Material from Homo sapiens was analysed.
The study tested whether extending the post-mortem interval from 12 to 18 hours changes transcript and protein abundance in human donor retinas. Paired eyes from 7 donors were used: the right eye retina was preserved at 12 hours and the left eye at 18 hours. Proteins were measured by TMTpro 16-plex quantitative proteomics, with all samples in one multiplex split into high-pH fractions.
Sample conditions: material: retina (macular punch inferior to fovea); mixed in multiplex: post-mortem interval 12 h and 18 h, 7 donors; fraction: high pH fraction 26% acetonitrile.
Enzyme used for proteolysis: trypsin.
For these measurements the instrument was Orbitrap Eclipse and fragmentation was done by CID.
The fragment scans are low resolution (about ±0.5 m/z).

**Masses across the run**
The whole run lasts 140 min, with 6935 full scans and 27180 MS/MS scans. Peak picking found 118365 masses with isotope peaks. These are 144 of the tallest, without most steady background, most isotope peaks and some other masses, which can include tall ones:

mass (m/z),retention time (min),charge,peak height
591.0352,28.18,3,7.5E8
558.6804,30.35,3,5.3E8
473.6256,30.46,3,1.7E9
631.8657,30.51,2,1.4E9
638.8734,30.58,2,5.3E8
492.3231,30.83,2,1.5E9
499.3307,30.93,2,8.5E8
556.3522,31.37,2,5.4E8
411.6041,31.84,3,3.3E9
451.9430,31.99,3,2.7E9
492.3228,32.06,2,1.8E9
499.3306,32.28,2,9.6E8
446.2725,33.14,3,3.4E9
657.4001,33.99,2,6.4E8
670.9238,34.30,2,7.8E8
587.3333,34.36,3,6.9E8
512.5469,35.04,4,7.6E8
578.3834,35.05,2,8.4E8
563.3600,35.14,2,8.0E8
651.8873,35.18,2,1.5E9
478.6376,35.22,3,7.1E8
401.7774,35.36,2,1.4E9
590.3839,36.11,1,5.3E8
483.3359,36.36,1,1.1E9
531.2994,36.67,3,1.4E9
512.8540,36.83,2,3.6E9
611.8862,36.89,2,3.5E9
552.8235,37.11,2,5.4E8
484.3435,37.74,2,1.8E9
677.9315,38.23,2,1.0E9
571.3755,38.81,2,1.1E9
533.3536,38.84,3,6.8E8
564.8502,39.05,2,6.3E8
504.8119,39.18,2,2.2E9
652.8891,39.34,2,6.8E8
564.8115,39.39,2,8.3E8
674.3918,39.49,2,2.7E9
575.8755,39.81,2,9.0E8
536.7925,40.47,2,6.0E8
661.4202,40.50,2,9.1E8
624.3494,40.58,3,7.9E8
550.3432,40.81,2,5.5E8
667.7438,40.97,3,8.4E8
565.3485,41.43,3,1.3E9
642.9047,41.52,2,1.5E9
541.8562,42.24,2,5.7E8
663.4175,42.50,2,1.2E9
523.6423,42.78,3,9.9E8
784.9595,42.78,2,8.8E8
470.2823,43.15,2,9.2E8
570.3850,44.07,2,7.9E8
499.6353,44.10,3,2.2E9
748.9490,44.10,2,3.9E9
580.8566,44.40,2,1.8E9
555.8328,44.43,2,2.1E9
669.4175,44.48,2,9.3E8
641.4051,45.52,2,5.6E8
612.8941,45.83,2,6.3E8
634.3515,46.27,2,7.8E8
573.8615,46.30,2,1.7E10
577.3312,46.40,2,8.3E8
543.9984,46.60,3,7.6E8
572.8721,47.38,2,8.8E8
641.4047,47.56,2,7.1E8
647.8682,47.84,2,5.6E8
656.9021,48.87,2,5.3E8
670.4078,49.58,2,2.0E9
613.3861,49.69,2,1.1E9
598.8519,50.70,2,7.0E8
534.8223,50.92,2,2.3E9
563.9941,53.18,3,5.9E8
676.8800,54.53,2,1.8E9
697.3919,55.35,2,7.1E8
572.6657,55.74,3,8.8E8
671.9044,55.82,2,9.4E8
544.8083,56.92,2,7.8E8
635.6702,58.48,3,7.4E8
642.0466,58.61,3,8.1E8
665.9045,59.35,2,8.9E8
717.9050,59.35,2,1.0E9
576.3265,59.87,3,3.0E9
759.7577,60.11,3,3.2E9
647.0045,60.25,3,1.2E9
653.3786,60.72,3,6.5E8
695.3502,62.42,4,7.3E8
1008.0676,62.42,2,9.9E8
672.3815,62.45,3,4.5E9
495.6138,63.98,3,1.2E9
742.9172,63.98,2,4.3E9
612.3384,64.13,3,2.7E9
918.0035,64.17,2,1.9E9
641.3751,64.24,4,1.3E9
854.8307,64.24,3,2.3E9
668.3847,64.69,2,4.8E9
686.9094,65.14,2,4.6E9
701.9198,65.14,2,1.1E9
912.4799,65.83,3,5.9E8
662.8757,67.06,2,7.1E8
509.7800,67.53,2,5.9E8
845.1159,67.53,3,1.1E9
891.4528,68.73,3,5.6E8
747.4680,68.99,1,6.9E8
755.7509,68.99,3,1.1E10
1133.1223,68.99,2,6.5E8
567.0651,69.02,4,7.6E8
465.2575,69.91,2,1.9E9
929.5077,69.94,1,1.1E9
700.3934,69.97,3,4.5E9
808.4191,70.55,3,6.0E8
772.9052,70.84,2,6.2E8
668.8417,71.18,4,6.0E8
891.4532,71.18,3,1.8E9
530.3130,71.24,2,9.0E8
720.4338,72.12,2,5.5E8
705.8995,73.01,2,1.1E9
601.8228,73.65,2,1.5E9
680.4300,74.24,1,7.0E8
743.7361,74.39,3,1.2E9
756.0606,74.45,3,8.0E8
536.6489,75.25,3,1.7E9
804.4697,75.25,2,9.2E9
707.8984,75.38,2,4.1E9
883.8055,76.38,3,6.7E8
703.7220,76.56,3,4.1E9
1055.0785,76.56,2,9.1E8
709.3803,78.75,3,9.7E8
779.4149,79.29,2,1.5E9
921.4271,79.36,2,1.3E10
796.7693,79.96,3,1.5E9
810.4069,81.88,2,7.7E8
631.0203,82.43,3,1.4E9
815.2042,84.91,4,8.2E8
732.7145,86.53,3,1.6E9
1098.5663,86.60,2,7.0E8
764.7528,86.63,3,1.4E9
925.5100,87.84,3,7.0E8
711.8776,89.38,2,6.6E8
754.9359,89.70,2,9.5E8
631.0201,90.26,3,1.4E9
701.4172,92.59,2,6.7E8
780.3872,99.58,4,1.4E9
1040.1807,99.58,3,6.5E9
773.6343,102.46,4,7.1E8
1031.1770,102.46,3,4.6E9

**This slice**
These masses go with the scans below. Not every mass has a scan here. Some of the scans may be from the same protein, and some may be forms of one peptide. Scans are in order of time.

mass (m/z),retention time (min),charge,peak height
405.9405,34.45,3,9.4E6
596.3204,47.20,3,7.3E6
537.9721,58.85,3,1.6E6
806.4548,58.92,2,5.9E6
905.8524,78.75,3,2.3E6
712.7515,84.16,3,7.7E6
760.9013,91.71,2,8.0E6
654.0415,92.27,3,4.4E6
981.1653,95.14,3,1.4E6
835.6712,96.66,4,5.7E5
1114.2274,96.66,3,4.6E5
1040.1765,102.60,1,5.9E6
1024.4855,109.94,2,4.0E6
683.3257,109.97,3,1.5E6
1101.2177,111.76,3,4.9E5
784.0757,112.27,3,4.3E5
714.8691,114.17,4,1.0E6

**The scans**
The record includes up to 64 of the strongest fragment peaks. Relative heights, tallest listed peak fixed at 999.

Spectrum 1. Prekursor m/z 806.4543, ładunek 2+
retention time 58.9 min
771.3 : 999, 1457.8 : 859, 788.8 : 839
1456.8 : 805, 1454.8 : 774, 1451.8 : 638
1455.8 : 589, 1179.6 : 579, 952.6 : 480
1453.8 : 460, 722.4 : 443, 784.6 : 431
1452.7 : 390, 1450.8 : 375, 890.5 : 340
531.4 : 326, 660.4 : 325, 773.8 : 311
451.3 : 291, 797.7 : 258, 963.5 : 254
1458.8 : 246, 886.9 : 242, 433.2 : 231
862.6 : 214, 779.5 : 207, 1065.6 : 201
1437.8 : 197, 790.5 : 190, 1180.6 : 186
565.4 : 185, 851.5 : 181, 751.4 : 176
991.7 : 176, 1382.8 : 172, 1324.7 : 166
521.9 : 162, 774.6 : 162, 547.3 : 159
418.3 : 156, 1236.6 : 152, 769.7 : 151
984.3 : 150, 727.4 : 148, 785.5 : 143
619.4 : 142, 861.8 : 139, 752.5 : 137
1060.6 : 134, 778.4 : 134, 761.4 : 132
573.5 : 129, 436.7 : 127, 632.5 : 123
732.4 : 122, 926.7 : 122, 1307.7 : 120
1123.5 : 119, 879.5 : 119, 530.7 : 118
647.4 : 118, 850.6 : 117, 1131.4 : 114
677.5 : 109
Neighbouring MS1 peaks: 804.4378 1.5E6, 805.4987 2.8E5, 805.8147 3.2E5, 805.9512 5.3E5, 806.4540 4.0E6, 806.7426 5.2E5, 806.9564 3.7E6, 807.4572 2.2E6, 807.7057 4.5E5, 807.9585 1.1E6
Proposed sequence: [TMTpro]-QNITETSFVLR, confident
Explained peaks:
b1: 433.2
b2: 547.3
a3: 632.5
b3: 660.4
y6: 722.4
b4: 761.4
y7: 851.5
b5: 890.5
y8: 952.6
a6: 963.5
b6: 991.7
b7-H2O: 1060.6
y9: 1065.6
y10: 1179.6
y10 iso1: 1180.6
b9-NH3: 1307.7
b9: 1324.7
b10: 1437.8

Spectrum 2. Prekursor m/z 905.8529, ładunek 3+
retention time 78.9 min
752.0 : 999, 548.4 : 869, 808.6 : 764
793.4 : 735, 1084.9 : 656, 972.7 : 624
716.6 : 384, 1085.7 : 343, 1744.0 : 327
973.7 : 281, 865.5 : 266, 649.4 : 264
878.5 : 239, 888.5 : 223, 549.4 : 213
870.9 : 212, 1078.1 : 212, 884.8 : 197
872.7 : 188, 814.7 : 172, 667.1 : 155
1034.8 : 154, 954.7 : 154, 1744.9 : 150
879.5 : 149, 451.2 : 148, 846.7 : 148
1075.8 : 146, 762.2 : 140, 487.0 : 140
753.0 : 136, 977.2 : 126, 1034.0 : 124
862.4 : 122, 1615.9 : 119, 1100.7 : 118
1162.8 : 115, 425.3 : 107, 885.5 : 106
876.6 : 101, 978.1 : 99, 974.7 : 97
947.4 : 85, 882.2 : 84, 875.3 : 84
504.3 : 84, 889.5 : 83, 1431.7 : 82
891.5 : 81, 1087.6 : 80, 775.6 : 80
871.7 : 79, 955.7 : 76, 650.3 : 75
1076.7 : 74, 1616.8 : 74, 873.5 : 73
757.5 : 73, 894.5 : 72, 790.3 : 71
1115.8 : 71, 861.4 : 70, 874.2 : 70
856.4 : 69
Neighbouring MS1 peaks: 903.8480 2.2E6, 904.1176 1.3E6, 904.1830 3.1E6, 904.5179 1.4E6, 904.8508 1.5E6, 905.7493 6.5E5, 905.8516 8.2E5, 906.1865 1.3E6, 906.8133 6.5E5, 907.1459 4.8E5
Proposed sequence: [TMTpro]-AQPGVSETEEVALQPLLTPK[TMTpro], confident
Explained peaks:
y1: 451.2
y6 2+: 487.0
b2: 504.3
y2: 548.4
y2 iso1: 549.4
y3: 649.4
y3 iso1: 650.3
b10 2+: 667.1
b11 2+: 716.6
b12 2+: 752.0
b5: 757.5
b13 2+: 808.6
b14 2+: 872.7
y6-H2O: 954.7
y6: 972.7
y6 iso1: 973.7
b17 2+: 1034.0
b18-H2O 2+: 1075.8
b18 2+: 1084.9
y7: 1100.7
b11: 1431.7
b13: 1615.9
b13 iso1: 1616.8
b14: 1744.0
b14 iso1: 1744.9

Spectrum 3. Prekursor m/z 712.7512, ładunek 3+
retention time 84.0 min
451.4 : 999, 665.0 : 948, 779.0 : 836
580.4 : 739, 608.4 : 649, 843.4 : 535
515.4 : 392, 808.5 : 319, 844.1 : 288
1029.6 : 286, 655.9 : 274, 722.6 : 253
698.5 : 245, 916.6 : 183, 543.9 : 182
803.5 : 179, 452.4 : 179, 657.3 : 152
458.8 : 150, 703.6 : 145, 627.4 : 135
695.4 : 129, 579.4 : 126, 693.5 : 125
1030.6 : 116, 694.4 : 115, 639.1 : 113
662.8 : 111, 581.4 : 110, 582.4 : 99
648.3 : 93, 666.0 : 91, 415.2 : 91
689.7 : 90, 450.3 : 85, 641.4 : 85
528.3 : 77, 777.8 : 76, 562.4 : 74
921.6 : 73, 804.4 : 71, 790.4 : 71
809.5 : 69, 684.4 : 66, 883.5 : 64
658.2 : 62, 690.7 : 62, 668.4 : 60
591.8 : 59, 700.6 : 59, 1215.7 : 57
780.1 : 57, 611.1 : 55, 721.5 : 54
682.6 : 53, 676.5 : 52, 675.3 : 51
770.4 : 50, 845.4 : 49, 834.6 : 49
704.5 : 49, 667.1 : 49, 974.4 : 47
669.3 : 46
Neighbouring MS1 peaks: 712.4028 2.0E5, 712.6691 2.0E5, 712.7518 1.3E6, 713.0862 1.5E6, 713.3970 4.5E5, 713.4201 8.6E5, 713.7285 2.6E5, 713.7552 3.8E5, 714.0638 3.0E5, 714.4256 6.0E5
Proposed sequence: [TMTpro]-GENVVLLGEIDLEK[TMTpro], confident
Explained peaks:
y1: 451.4
y1 iso1: 452.4
b6 2+: 458.8
b7 2+: 515.4
b8 2+: 543.9
y2-H2O: 562.4
y2: 580.4
y2 iso1: 581.4
b9 2+: 608.4
y8 2+: 611.1
b10-H2O 2+: 655.9
b10 2+: 665.0
y3: 693.5
b11 2+: 722.6
b12 2+: 779.0
y4-H2O: 790.4
b5: 803.5
b5 iso1: 804.4
y4: 808.5
y4 iso1: 809.5
b13-H2O 2+: 834.6
b13 2+: 843.4
b6: 916.6
y5: 921.6
b7: 1029.6
b7 iso1: 1030.6
b9: 1215.7

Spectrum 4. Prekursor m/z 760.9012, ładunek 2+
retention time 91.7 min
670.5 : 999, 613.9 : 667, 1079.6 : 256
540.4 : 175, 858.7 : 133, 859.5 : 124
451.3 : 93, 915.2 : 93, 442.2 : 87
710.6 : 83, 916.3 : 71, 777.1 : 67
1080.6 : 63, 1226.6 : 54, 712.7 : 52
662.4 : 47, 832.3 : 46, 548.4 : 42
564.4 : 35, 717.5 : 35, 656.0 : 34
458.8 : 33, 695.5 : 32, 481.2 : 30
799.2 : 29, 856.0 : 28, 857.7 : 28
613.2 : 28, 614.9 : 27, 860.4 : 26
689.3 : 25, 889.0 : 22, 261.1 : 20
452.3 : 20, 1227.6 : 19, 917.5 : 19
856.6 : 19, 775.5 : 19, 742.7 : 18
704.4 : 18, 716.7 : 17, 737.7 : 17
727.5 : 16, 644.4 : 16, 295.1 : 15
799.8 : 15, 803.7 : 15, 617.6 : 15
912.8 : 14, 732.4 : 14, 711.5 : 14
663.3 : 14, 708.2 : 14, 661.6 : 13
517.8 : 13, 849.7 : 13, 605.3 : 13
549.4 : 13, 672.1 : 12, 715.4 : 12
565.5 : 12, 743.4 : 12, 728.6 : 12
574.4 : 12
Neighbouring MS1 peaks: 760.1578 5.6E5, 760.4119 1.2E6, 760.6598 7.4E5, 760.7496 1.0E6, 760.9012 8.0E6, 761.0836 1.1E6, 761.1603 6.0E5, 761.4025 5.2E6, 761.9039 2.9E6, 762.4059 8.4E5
Proposed sequence: [TMTpro]-GPTEAVGYFLY, fairly confident
Explained peaks:
y3: 442.2
y5: 662.4
y5 iso1: 663.3
b4: 689.3
y7: 832.3
b8: 1079.6
b8 iso1: 1080.6
b9: 1226.6
b9 iso1: 1227.6

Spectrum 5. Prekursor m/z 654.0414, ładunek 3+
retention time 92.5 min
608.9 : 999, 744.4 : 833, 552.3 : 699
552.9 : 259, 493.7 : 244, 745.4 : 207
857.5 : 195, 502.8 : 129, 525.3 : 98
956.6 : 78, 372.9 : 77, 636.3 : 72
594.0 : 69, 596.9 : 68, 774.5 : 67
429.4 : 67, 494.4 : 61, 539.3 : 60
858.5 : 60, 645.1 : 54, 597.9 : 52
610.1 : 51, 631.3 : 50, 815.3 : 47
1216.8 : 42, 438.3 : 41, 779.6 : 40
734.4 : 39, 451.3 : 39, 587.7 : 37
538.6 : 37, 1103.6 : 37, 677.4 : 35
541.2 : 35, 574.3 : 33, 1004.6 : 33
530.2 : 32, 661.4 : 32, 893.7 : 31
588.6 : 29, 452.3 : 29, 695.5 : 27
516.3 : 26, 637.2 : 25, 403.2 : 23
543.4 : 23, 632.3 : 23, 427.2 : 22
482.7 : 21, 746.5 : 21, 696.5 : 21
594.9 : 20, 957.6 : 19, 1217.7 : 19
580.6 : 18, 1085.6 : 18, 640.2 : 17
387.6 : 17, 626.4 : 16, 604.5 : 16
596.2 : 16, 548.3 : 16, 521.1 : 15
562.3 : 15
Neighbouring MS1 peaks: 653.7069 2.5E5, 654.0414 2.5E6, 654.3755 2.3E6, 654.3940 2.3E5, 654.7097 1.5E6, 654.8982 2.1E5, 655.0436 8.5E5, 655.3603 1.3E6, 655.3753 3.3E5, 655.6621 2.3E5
Proposed sequence: [TMTpro]-QEVITEVIPMLEVR, confident
Explained peaks:
y3: 403.2
y7 2+: 429.4
b6 2+: 502.8
y4: 516.3
b7 2+: 552.3
b2: 562.3
y10 2+: 594.0
b8 2+: 608.9
b3: 661.4
y6: 744.4
y6 iso1: 745.4
b4: 774.5
b11 2+: 779.6
y7: 857.5
b13 2+: 893.7
y8: 956.6
y8 iso1: 957.6
b6: 1004.6
b7: 1103.6
b8: 1216.8
b8 iso1: 1217.7

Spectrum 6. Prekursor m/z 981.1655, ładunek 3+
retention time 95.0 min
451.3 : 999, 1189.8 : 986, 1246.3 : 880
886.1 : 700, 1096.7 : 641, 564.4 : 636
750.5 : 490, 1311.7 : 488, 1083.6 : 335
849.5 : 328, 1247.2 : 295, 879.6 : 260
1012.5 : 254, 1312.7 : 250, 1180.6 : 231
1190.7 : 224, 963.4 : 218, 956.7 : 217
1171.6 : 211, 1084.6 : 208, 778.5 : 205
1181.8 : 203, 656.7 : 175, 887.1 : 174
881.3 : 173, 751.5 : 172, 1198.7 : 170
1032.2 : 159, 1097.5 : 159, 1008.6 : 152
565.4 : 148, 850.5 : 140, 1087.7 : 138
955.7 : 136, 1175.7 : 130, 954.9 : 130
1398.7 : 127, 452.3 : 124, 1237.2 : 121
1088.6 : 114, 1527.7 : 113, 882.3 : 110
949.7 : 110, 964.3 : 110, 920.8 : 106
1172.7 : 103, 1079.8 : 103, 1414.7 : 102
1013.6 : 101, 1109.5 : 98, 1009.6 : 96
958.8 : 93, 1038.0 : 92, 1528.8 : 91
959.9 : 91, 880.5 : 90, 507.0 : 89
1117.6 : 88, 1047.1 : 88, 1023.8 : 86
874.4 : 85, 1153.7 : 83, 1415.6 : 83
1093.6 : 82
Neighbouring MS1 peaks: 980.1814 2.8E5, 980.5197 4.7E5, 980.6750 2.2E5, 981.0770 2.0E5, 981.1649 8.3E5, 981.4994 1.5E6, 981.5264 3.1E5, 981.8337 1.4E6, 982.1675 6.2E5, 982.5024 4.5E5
Proposed sequence: [TMTpro]-TLC[Carbamidomethyl]VAYADLSENEYEEWLK[TMTpro], confident
Explained peaks:
y1: 451.3
y1 iso1: 452.3
y2: 564.4
y2 iso1: 565.4
b9 2+: 656.7
y3: 750.5
y3 iso1: 751.5
b4: 778.5
b5: 849.5
b5 iso1: 850.5
y4: 879.6
y4 iso1: 880.5
b13 2+: 886.1
y5: 1008.6
y5 iso1: 1009.6
b6: 1012.5
b6 iso1: 1013.6
b15 2+: 1032.2
y14 2+: 1047.1
b7: 1083.6
b7 iso1: 1084.6
b16-H2O 2+: 1087.7
b16 2+: 1096.7
y6: 1171.6
y6 iso1: 1172.7
b8-H2O or b17-H2O 2+: 1180.6
b17 2+: 1189.8
b8: 1198.7
b18-H2O 2+: 1237.2
b18 2+: 1246.3
b9: 1311.7
b9 iso1: 1312.7
b10: 1398.7
y8: 1414.7
y8 iso1: 1415.6
b11: 1527.7
b11 iso1: 1528.8

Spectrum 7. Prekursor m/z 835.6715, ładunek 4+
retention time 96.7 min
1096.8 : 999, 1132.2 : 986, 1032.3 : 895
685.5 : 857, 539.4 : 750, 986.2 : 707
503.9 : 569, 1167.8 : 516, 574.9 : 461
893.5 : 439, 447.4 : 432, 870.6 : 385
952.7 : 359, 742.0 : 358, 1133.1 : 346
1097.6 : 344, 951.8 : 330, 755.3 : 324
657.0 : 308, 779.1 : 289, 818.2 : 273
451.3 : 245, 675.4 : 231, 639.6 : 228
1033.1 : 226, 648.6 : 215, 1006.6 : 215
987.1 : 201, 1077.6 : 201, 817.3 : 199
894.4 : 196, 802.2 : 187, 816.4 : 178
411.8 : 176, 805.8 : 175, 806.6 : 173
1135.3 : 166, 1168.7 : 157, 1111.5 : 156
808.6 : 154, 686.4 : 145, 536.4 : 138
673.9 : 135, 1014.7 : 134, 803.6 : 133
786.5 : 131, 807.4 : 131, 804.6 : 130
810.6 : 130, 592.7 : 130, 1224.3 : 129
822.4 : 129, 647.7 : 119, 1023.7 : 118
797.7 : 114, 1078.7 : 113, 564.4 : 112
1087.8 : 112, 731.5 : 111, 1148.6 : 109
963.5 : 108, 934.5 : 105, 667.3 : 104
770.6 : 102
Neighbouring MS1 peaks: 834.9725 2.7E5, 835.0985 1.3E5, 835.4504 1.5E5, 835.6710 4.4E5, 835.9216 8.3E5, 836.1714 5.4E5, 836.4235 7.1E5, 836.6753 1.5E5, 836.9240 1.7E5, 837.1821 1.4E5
Proposed sequence: [TMTpro]-LQEFALAAEC[Carbamidomethyl]YEQLGQLHPELEQYR, confident
Explained peaks:
y8 2+: 536.4
y10 2+: 657.0
b3: 675.4
y11 2+: 685.5
y12 2+: 742.0
y18 3+: 755.3
y13 2+: 805.8
b4: 822.4
y14 2+: 870.6
b5: 893.5
b5 iso1: 894.4
y7: 934.5
y15 2+: 951.8
b14 2+: 986.2
b6: 1006.6
b15 2+: 1014.7
y16 2+: 1032.3
b7: 1077.6
y17 2+: 1096.8
y18 2+: 1132.2
b17 2+: 1135.3
b8: 1148.6
y19 2+: 1167.8
y20 2+: 1224.3

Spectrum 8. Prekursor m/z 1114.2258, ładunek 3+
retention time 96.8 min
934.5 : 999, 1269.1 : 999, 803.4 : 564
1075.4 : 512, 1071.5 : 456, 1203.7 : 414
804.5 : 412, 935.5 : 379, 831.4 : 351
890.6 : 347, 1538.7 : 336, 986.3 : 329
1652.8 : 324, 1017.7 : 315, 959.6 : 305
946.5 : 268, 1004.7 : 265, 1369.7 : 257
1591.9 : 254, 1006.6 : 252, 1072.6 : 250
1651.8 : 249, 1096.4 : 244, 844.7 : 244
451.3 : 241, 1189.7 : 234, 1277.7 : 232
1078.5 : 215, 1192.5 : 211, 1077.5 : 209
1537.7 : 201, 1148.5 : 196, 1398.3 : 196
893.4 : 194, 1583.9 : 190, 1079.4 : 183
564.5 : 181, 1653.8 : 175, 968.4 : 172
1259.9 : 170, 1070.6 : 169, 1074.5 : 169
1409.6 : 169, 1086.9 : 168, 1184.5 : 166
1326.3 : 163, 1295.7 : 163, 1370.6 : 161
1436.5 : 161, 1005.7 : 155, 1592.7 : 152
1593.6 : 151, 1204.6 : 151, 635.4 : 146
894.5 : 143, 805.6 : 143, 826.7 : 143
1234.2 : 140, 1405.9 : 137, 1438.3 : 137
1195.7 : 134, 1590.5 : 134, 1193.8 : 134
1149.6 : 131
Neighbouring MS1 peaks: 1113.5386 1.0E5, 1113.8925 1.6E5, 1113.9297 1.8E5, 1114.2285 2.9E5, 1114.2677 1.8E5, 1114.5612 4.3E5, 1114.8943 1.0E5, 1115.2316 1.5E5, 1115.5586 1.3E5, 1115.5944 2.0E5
Proposed sequence: [TMTpro]-LQEFALAAEC[Carbamidomethyl]YEQLGQLHPELEQYR isolated at M+1, fairly confident
Explained peaks:
b5: 893.4
y7: 934.5
y7 iso1: 935.5
b14 2+: 986.3
b6: 1006.6
y8: 1071.5
y8 iso1: 1072.6
b7: 1077.5
b16 2+: 1078.5
y17 2+: 1096.4
b8: 1148.5
b8 iso1: 1149.6
y9: 1184.5
b18 2+: 1203.7
y21 2+: 1259.9
b9: 1277.7
y10-NH3: 1295.7
y11: 1369.7
y11 iso1: 1370.6

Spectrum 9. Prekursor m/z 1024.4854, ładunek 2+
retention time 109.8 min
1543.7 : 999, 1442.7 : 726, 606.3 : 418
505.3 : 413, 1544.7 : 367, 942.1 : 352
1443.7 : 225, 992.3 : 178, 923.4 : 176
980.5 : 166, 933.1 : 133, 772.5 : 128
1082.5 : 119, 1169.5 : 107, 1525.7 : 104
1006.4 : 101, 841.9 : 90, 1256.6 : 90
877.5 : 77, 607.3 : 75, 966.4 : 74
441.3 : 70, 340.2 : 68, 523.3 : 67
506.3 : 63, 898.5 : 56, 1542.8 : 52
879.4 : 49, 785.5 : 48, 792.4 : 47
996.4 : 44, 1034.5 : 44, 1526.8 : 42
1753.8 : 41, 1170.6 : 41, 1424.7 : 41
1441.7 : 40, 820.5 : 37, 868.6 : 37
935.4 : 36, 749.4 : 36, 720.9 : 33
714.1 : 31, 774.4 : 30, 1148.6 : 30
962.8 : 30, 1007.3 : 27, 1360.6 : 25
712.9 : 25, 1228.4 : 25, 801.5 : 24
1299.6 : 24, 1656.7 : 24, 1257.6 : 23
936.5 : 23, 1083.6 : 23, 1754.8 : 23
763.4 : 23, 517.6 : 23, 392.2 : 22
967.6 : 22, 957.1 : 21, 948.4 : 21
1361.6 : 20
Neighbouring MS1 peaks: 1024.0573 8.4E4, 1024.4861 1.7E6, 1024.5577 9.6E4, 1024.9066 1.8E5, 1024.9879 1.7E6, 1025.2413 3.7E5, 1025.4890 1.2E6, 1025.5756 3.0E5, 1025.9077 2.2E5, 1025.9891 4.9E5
Proposed sequence: [TMTpro]-SMPEADFSSWTPLEF, confident
Explained peaks:
b1: 392.2
y4: 505.3
y4 iso1: 506.3
b2: 523.3
y5: 606.3
y5 iso1: 607.3
b4: 749.4
y6-H2O: 774.4
y6: 792.4
b5: 820.5
y7: 879.4
b6: 935.4
b6 iso1: 936.5
y8-H2O: 948.4
y8: 966.4
y8 iso1: 967.6
b7: 1082.5
b7 iso1: 1083.6
b8: 1169.5
b8 iso1: 1170.6
b9: 1256.6
b9 iso1: 1257.6
y11: 1299.6
b10-H2O: 1424.7
b10: 1442.7
b10 iso1: 1443.7
y13: 1525.7
y13 iso1: 1526.8
b11: 1543.7
b11 iso1: 1544.7
y14: 1656.7
b13: 1753.8
b13 iso1: 1754.8

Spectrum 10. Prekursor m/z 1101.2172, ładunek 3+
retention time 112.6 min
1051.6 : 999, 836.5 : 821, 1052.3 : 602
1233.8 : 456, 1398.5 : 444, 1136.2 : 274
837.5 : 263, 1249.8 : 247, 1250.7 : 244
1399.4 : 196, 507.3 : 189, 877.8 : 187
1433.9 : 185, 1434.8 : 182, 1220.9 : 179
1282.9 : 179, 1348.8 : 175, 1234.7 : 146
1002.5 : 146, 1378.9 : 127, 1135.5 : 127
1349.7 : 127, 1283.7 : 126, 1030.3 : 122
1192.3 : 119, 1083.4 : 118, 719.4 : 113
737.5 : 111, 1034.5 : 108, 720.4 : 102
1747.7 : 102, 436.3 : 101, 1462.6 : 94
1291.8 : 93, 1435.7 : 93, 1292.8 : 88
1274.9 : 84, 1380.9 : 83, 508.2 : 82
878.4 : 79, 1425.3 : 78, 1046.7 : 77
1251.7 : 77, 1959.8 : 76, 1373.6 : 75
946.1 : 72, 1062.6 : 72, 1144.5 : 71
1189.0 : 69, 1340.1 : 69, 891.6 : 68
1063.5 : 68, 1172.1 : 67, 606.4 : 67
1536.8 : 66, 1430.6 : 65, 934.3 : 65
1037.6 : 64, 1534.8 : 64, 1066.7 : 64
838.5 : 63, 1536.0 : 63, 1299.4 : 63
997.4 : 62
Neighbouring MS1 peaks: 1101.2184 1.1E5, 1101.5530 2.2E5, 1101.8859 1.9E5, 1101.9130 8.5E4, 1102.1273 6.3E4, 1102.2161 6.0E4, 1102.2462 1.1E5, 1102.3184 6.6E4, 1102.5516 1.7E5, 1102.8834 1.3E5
Proposed sequence: [TMTpro]-ITAFVPN[Deamidated]DGC[Carbamidomethyl]LNFIEENDEVLVAGFGR, leaning / [TMTpro]-ITAFVPNDGC[Carbamidomethyl]LN[Deamidated]FIEENDEVLVAGFGR, doubtful
The site of the modification is ambiguous.
Explained peaks (top candidate):
y4: 436.3
y5: 507.3
y5 iso1: 508.2
y6: 606.4
y7: 719.4
b4: 737.5
b5: 836.5
b5 iso1: 837.5
b13 2+: 877.8
y10: 1062.6
b9: 1220.9
y22 2+: 1233.8
b21 2+: 1348.8
b10: 1380.9
b22 2+: 1398.5
b23 2+ or y26-H2O 2+: 1433.9
b24 2+: 1462.6

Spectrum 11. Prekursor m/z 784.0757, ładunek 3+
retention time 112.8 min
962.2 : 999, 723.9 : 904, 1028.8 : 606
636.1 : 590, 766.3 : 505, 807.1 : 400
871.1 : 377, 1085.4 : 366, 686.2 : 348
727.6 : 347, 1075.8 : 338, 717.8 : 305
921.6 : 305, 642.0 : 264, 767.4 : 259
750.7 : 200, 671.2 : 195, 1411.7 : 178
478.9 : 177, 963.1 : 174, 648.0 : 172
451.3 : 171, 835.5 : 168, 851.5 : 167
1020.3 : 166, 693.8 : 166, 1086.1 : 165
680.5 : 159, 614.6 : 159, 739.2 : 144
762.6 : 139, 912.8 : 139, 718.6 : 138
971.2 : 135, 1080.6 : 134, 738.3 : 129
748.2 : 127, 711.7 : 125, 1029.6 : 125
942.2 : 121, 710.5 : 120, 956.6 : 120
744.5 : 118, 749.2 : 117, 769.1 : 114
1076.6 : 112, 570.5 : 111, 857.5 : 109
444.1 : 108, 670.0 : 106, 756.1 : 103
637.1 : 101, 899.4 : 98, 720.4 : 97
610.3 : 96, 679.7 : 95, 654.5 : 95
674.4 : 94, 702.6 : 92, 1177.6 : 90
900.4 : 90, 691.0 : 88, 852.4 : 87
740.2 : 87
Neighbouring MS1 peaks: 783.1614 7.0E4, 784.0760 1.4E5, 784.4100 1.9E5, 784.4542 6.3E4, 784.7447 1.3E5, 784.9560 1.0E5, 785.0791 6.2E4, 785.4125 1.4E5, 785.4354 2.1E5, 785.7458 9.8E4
Proposed sequence: [TMTpro]-EYIFVSNIDNLGATVDLY, fairly confident
Explained peaks:
y5: 610.3
b8 2+: 636.1
b3: 710.5
y7-H2O: 720.4
y7: 738.3
b10 2+: 750.7
b11 2+: 807.1
b12 2+: 835.5
y8: 851.5
y8 iso1: 852.4
b4: 857.5
b13 2+: 871.1
b14 2+: 921.6
b5: 956.6
b15-H2O 2+: 962.2
b15 2+: 971.2
b16 2+: 1028.8
y10: 1080.6
b17 2+: 1085.4

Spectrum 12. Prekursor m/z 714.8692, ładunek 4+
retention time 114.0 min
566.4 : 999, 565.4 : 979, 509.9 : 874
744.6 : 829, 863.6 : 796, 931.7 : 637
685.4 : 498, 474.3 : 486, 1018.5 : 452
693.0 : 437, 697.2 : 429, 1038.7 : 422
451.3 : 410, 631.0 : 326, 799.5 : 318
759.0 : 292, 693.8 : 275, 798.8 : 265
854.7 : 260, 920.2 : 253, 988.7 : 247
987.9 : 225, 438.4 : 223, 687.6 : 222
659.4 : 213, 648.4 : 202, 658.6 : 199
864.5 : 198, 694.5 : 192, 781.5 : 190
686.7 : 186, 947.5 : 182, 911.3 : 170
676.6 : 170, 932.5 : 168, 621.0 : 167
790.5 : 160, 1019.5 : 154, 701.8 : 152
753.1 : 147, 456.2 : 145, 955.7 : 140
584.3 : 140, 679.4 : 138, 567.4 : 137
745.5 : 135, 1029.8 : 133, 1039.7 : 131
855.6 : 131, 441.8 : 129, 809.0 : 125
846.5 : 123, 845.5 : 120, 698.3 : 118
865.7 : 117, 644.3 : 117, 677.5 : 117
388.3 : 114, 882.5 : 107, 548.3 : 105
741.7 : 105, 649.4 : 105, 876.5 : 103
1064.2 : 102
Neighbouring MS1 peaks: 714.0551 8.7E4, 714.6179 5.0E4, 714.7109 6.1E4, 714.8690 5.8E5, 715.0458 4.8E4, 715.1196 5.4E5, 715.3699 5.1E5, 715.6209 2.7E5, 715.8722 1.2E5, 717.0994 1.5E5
Proposed sequence: [TMTpro]-N[Deamidated]NNIDAAIENIENMLTSENK[TMTpro], doubtful / [TMTpro]-NNN[Deamidated]IDAAIENIENMLTSENK[TMTpro], doubtful / [TMTpro]-NN[Deamidated]NIDAAIENIENMLTSENK[TMTpro], doubtful
The site of the modification is ambiguous.
Explained peaks (top candidate):
y1: 451.3
y2-NH3: 548.3
y2: 565.4
b3: 648.4
b3 iso1: 649.4
y9 2+: 685.4
b11 2+: 744.6
y4: 781.5
y11 2+: 798.8
b12 2+: 809.0
y12 2+: 863.6
b5: 876.5
y5: 882.5
y13 2+: 920.2
b14 2+: 931.7
b6: 947.5
y14 2+: 955.7
b7: 1018.5
b7 iso1: 1019.5
b16 2+: 1038.7

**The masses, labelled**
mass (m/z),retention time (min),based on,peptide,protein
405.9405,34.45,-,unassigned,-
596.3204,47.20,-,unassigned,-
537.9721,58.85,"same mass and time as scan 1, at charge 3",[TMTpro]-QNITETSFVLR,STXBP5
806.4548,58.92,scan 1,[TMTpro]-QNITETSFVLR,STXBP5
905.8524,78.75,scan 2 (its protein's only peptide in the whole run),[TMTpro]-AQPGVSETEEVALQPLLTPK[TMTpro],ZDHHC5 (rests on one peptide)
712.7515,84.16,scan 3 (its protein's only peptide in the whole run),[TMTpro]-GENVVLLGEIDLEK[TMTpro],LSM1 (rests on one peptide)
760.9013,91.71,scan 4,[TMTpro]-GPTEAVGYFLY,LRPPRC
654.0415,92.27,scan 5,[TMTpro]-QEVITEVIPMLEVR,STXBP5
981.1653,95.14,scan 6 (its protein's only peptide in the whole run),[TMTpro]-TLC[Carbamidomethyl]VAYADLSENEYEEWLK[TMTpro],ATP8A2 (rests on one peptide)
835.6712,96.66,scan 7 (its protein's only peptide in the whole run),[TMTpro]-LQEFALAAEC[Carbamidomethyl]YEQLGQLHPELEQYR,IFT70B (or a close relative) (rests on one peptide)
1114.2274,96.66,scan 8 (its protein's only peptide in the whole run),[TMTpro]-LQEFALAAEC[Carbamidomethyl]YEQLGQLHPELEQYR isolated at M+1,IFT70B (or a close relative) (rests on one peptide)
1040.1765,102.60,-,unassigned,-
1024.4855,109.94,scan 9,[TMTpro]-SMPEADFSSWTPLEF,QDPR
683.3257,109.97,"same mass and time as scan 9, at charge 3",[TMTpro]-SMPEADFSSWTPLEF,QDPR
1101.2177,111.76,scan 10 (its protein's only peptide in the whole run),[TMTpro]-ITAFVPN[Deamidated]DGC[Carbamidomethyl]LNFIEENDEVLVAGFGR (site uncertain),RPS23 (rests on one peptide)
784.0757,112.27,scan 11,[TMTpro]-EYIFVSNIDNLGATVDLY,UGP2
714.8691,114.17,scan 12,[TMTpro]-N[Deamidated]NNIDAAIENIENMLTSENK[TMTpro] (site uncertain),LRPPRC

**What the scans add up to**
- Scans 1 and 5: 2 peptides of Syntaxin-binding protein 5 (STXBP5, Q5T5C0). These scans cover residues 533-546 and 937-947 of its 1151 residues.
- Scans 4 and 12: 2 peptides of Leucine-rich PPR motif-containing protein, mitochondrial (LRPPRC, P42704). These scans cover residues 576-586 and 1190-1209 of its 1394 residues.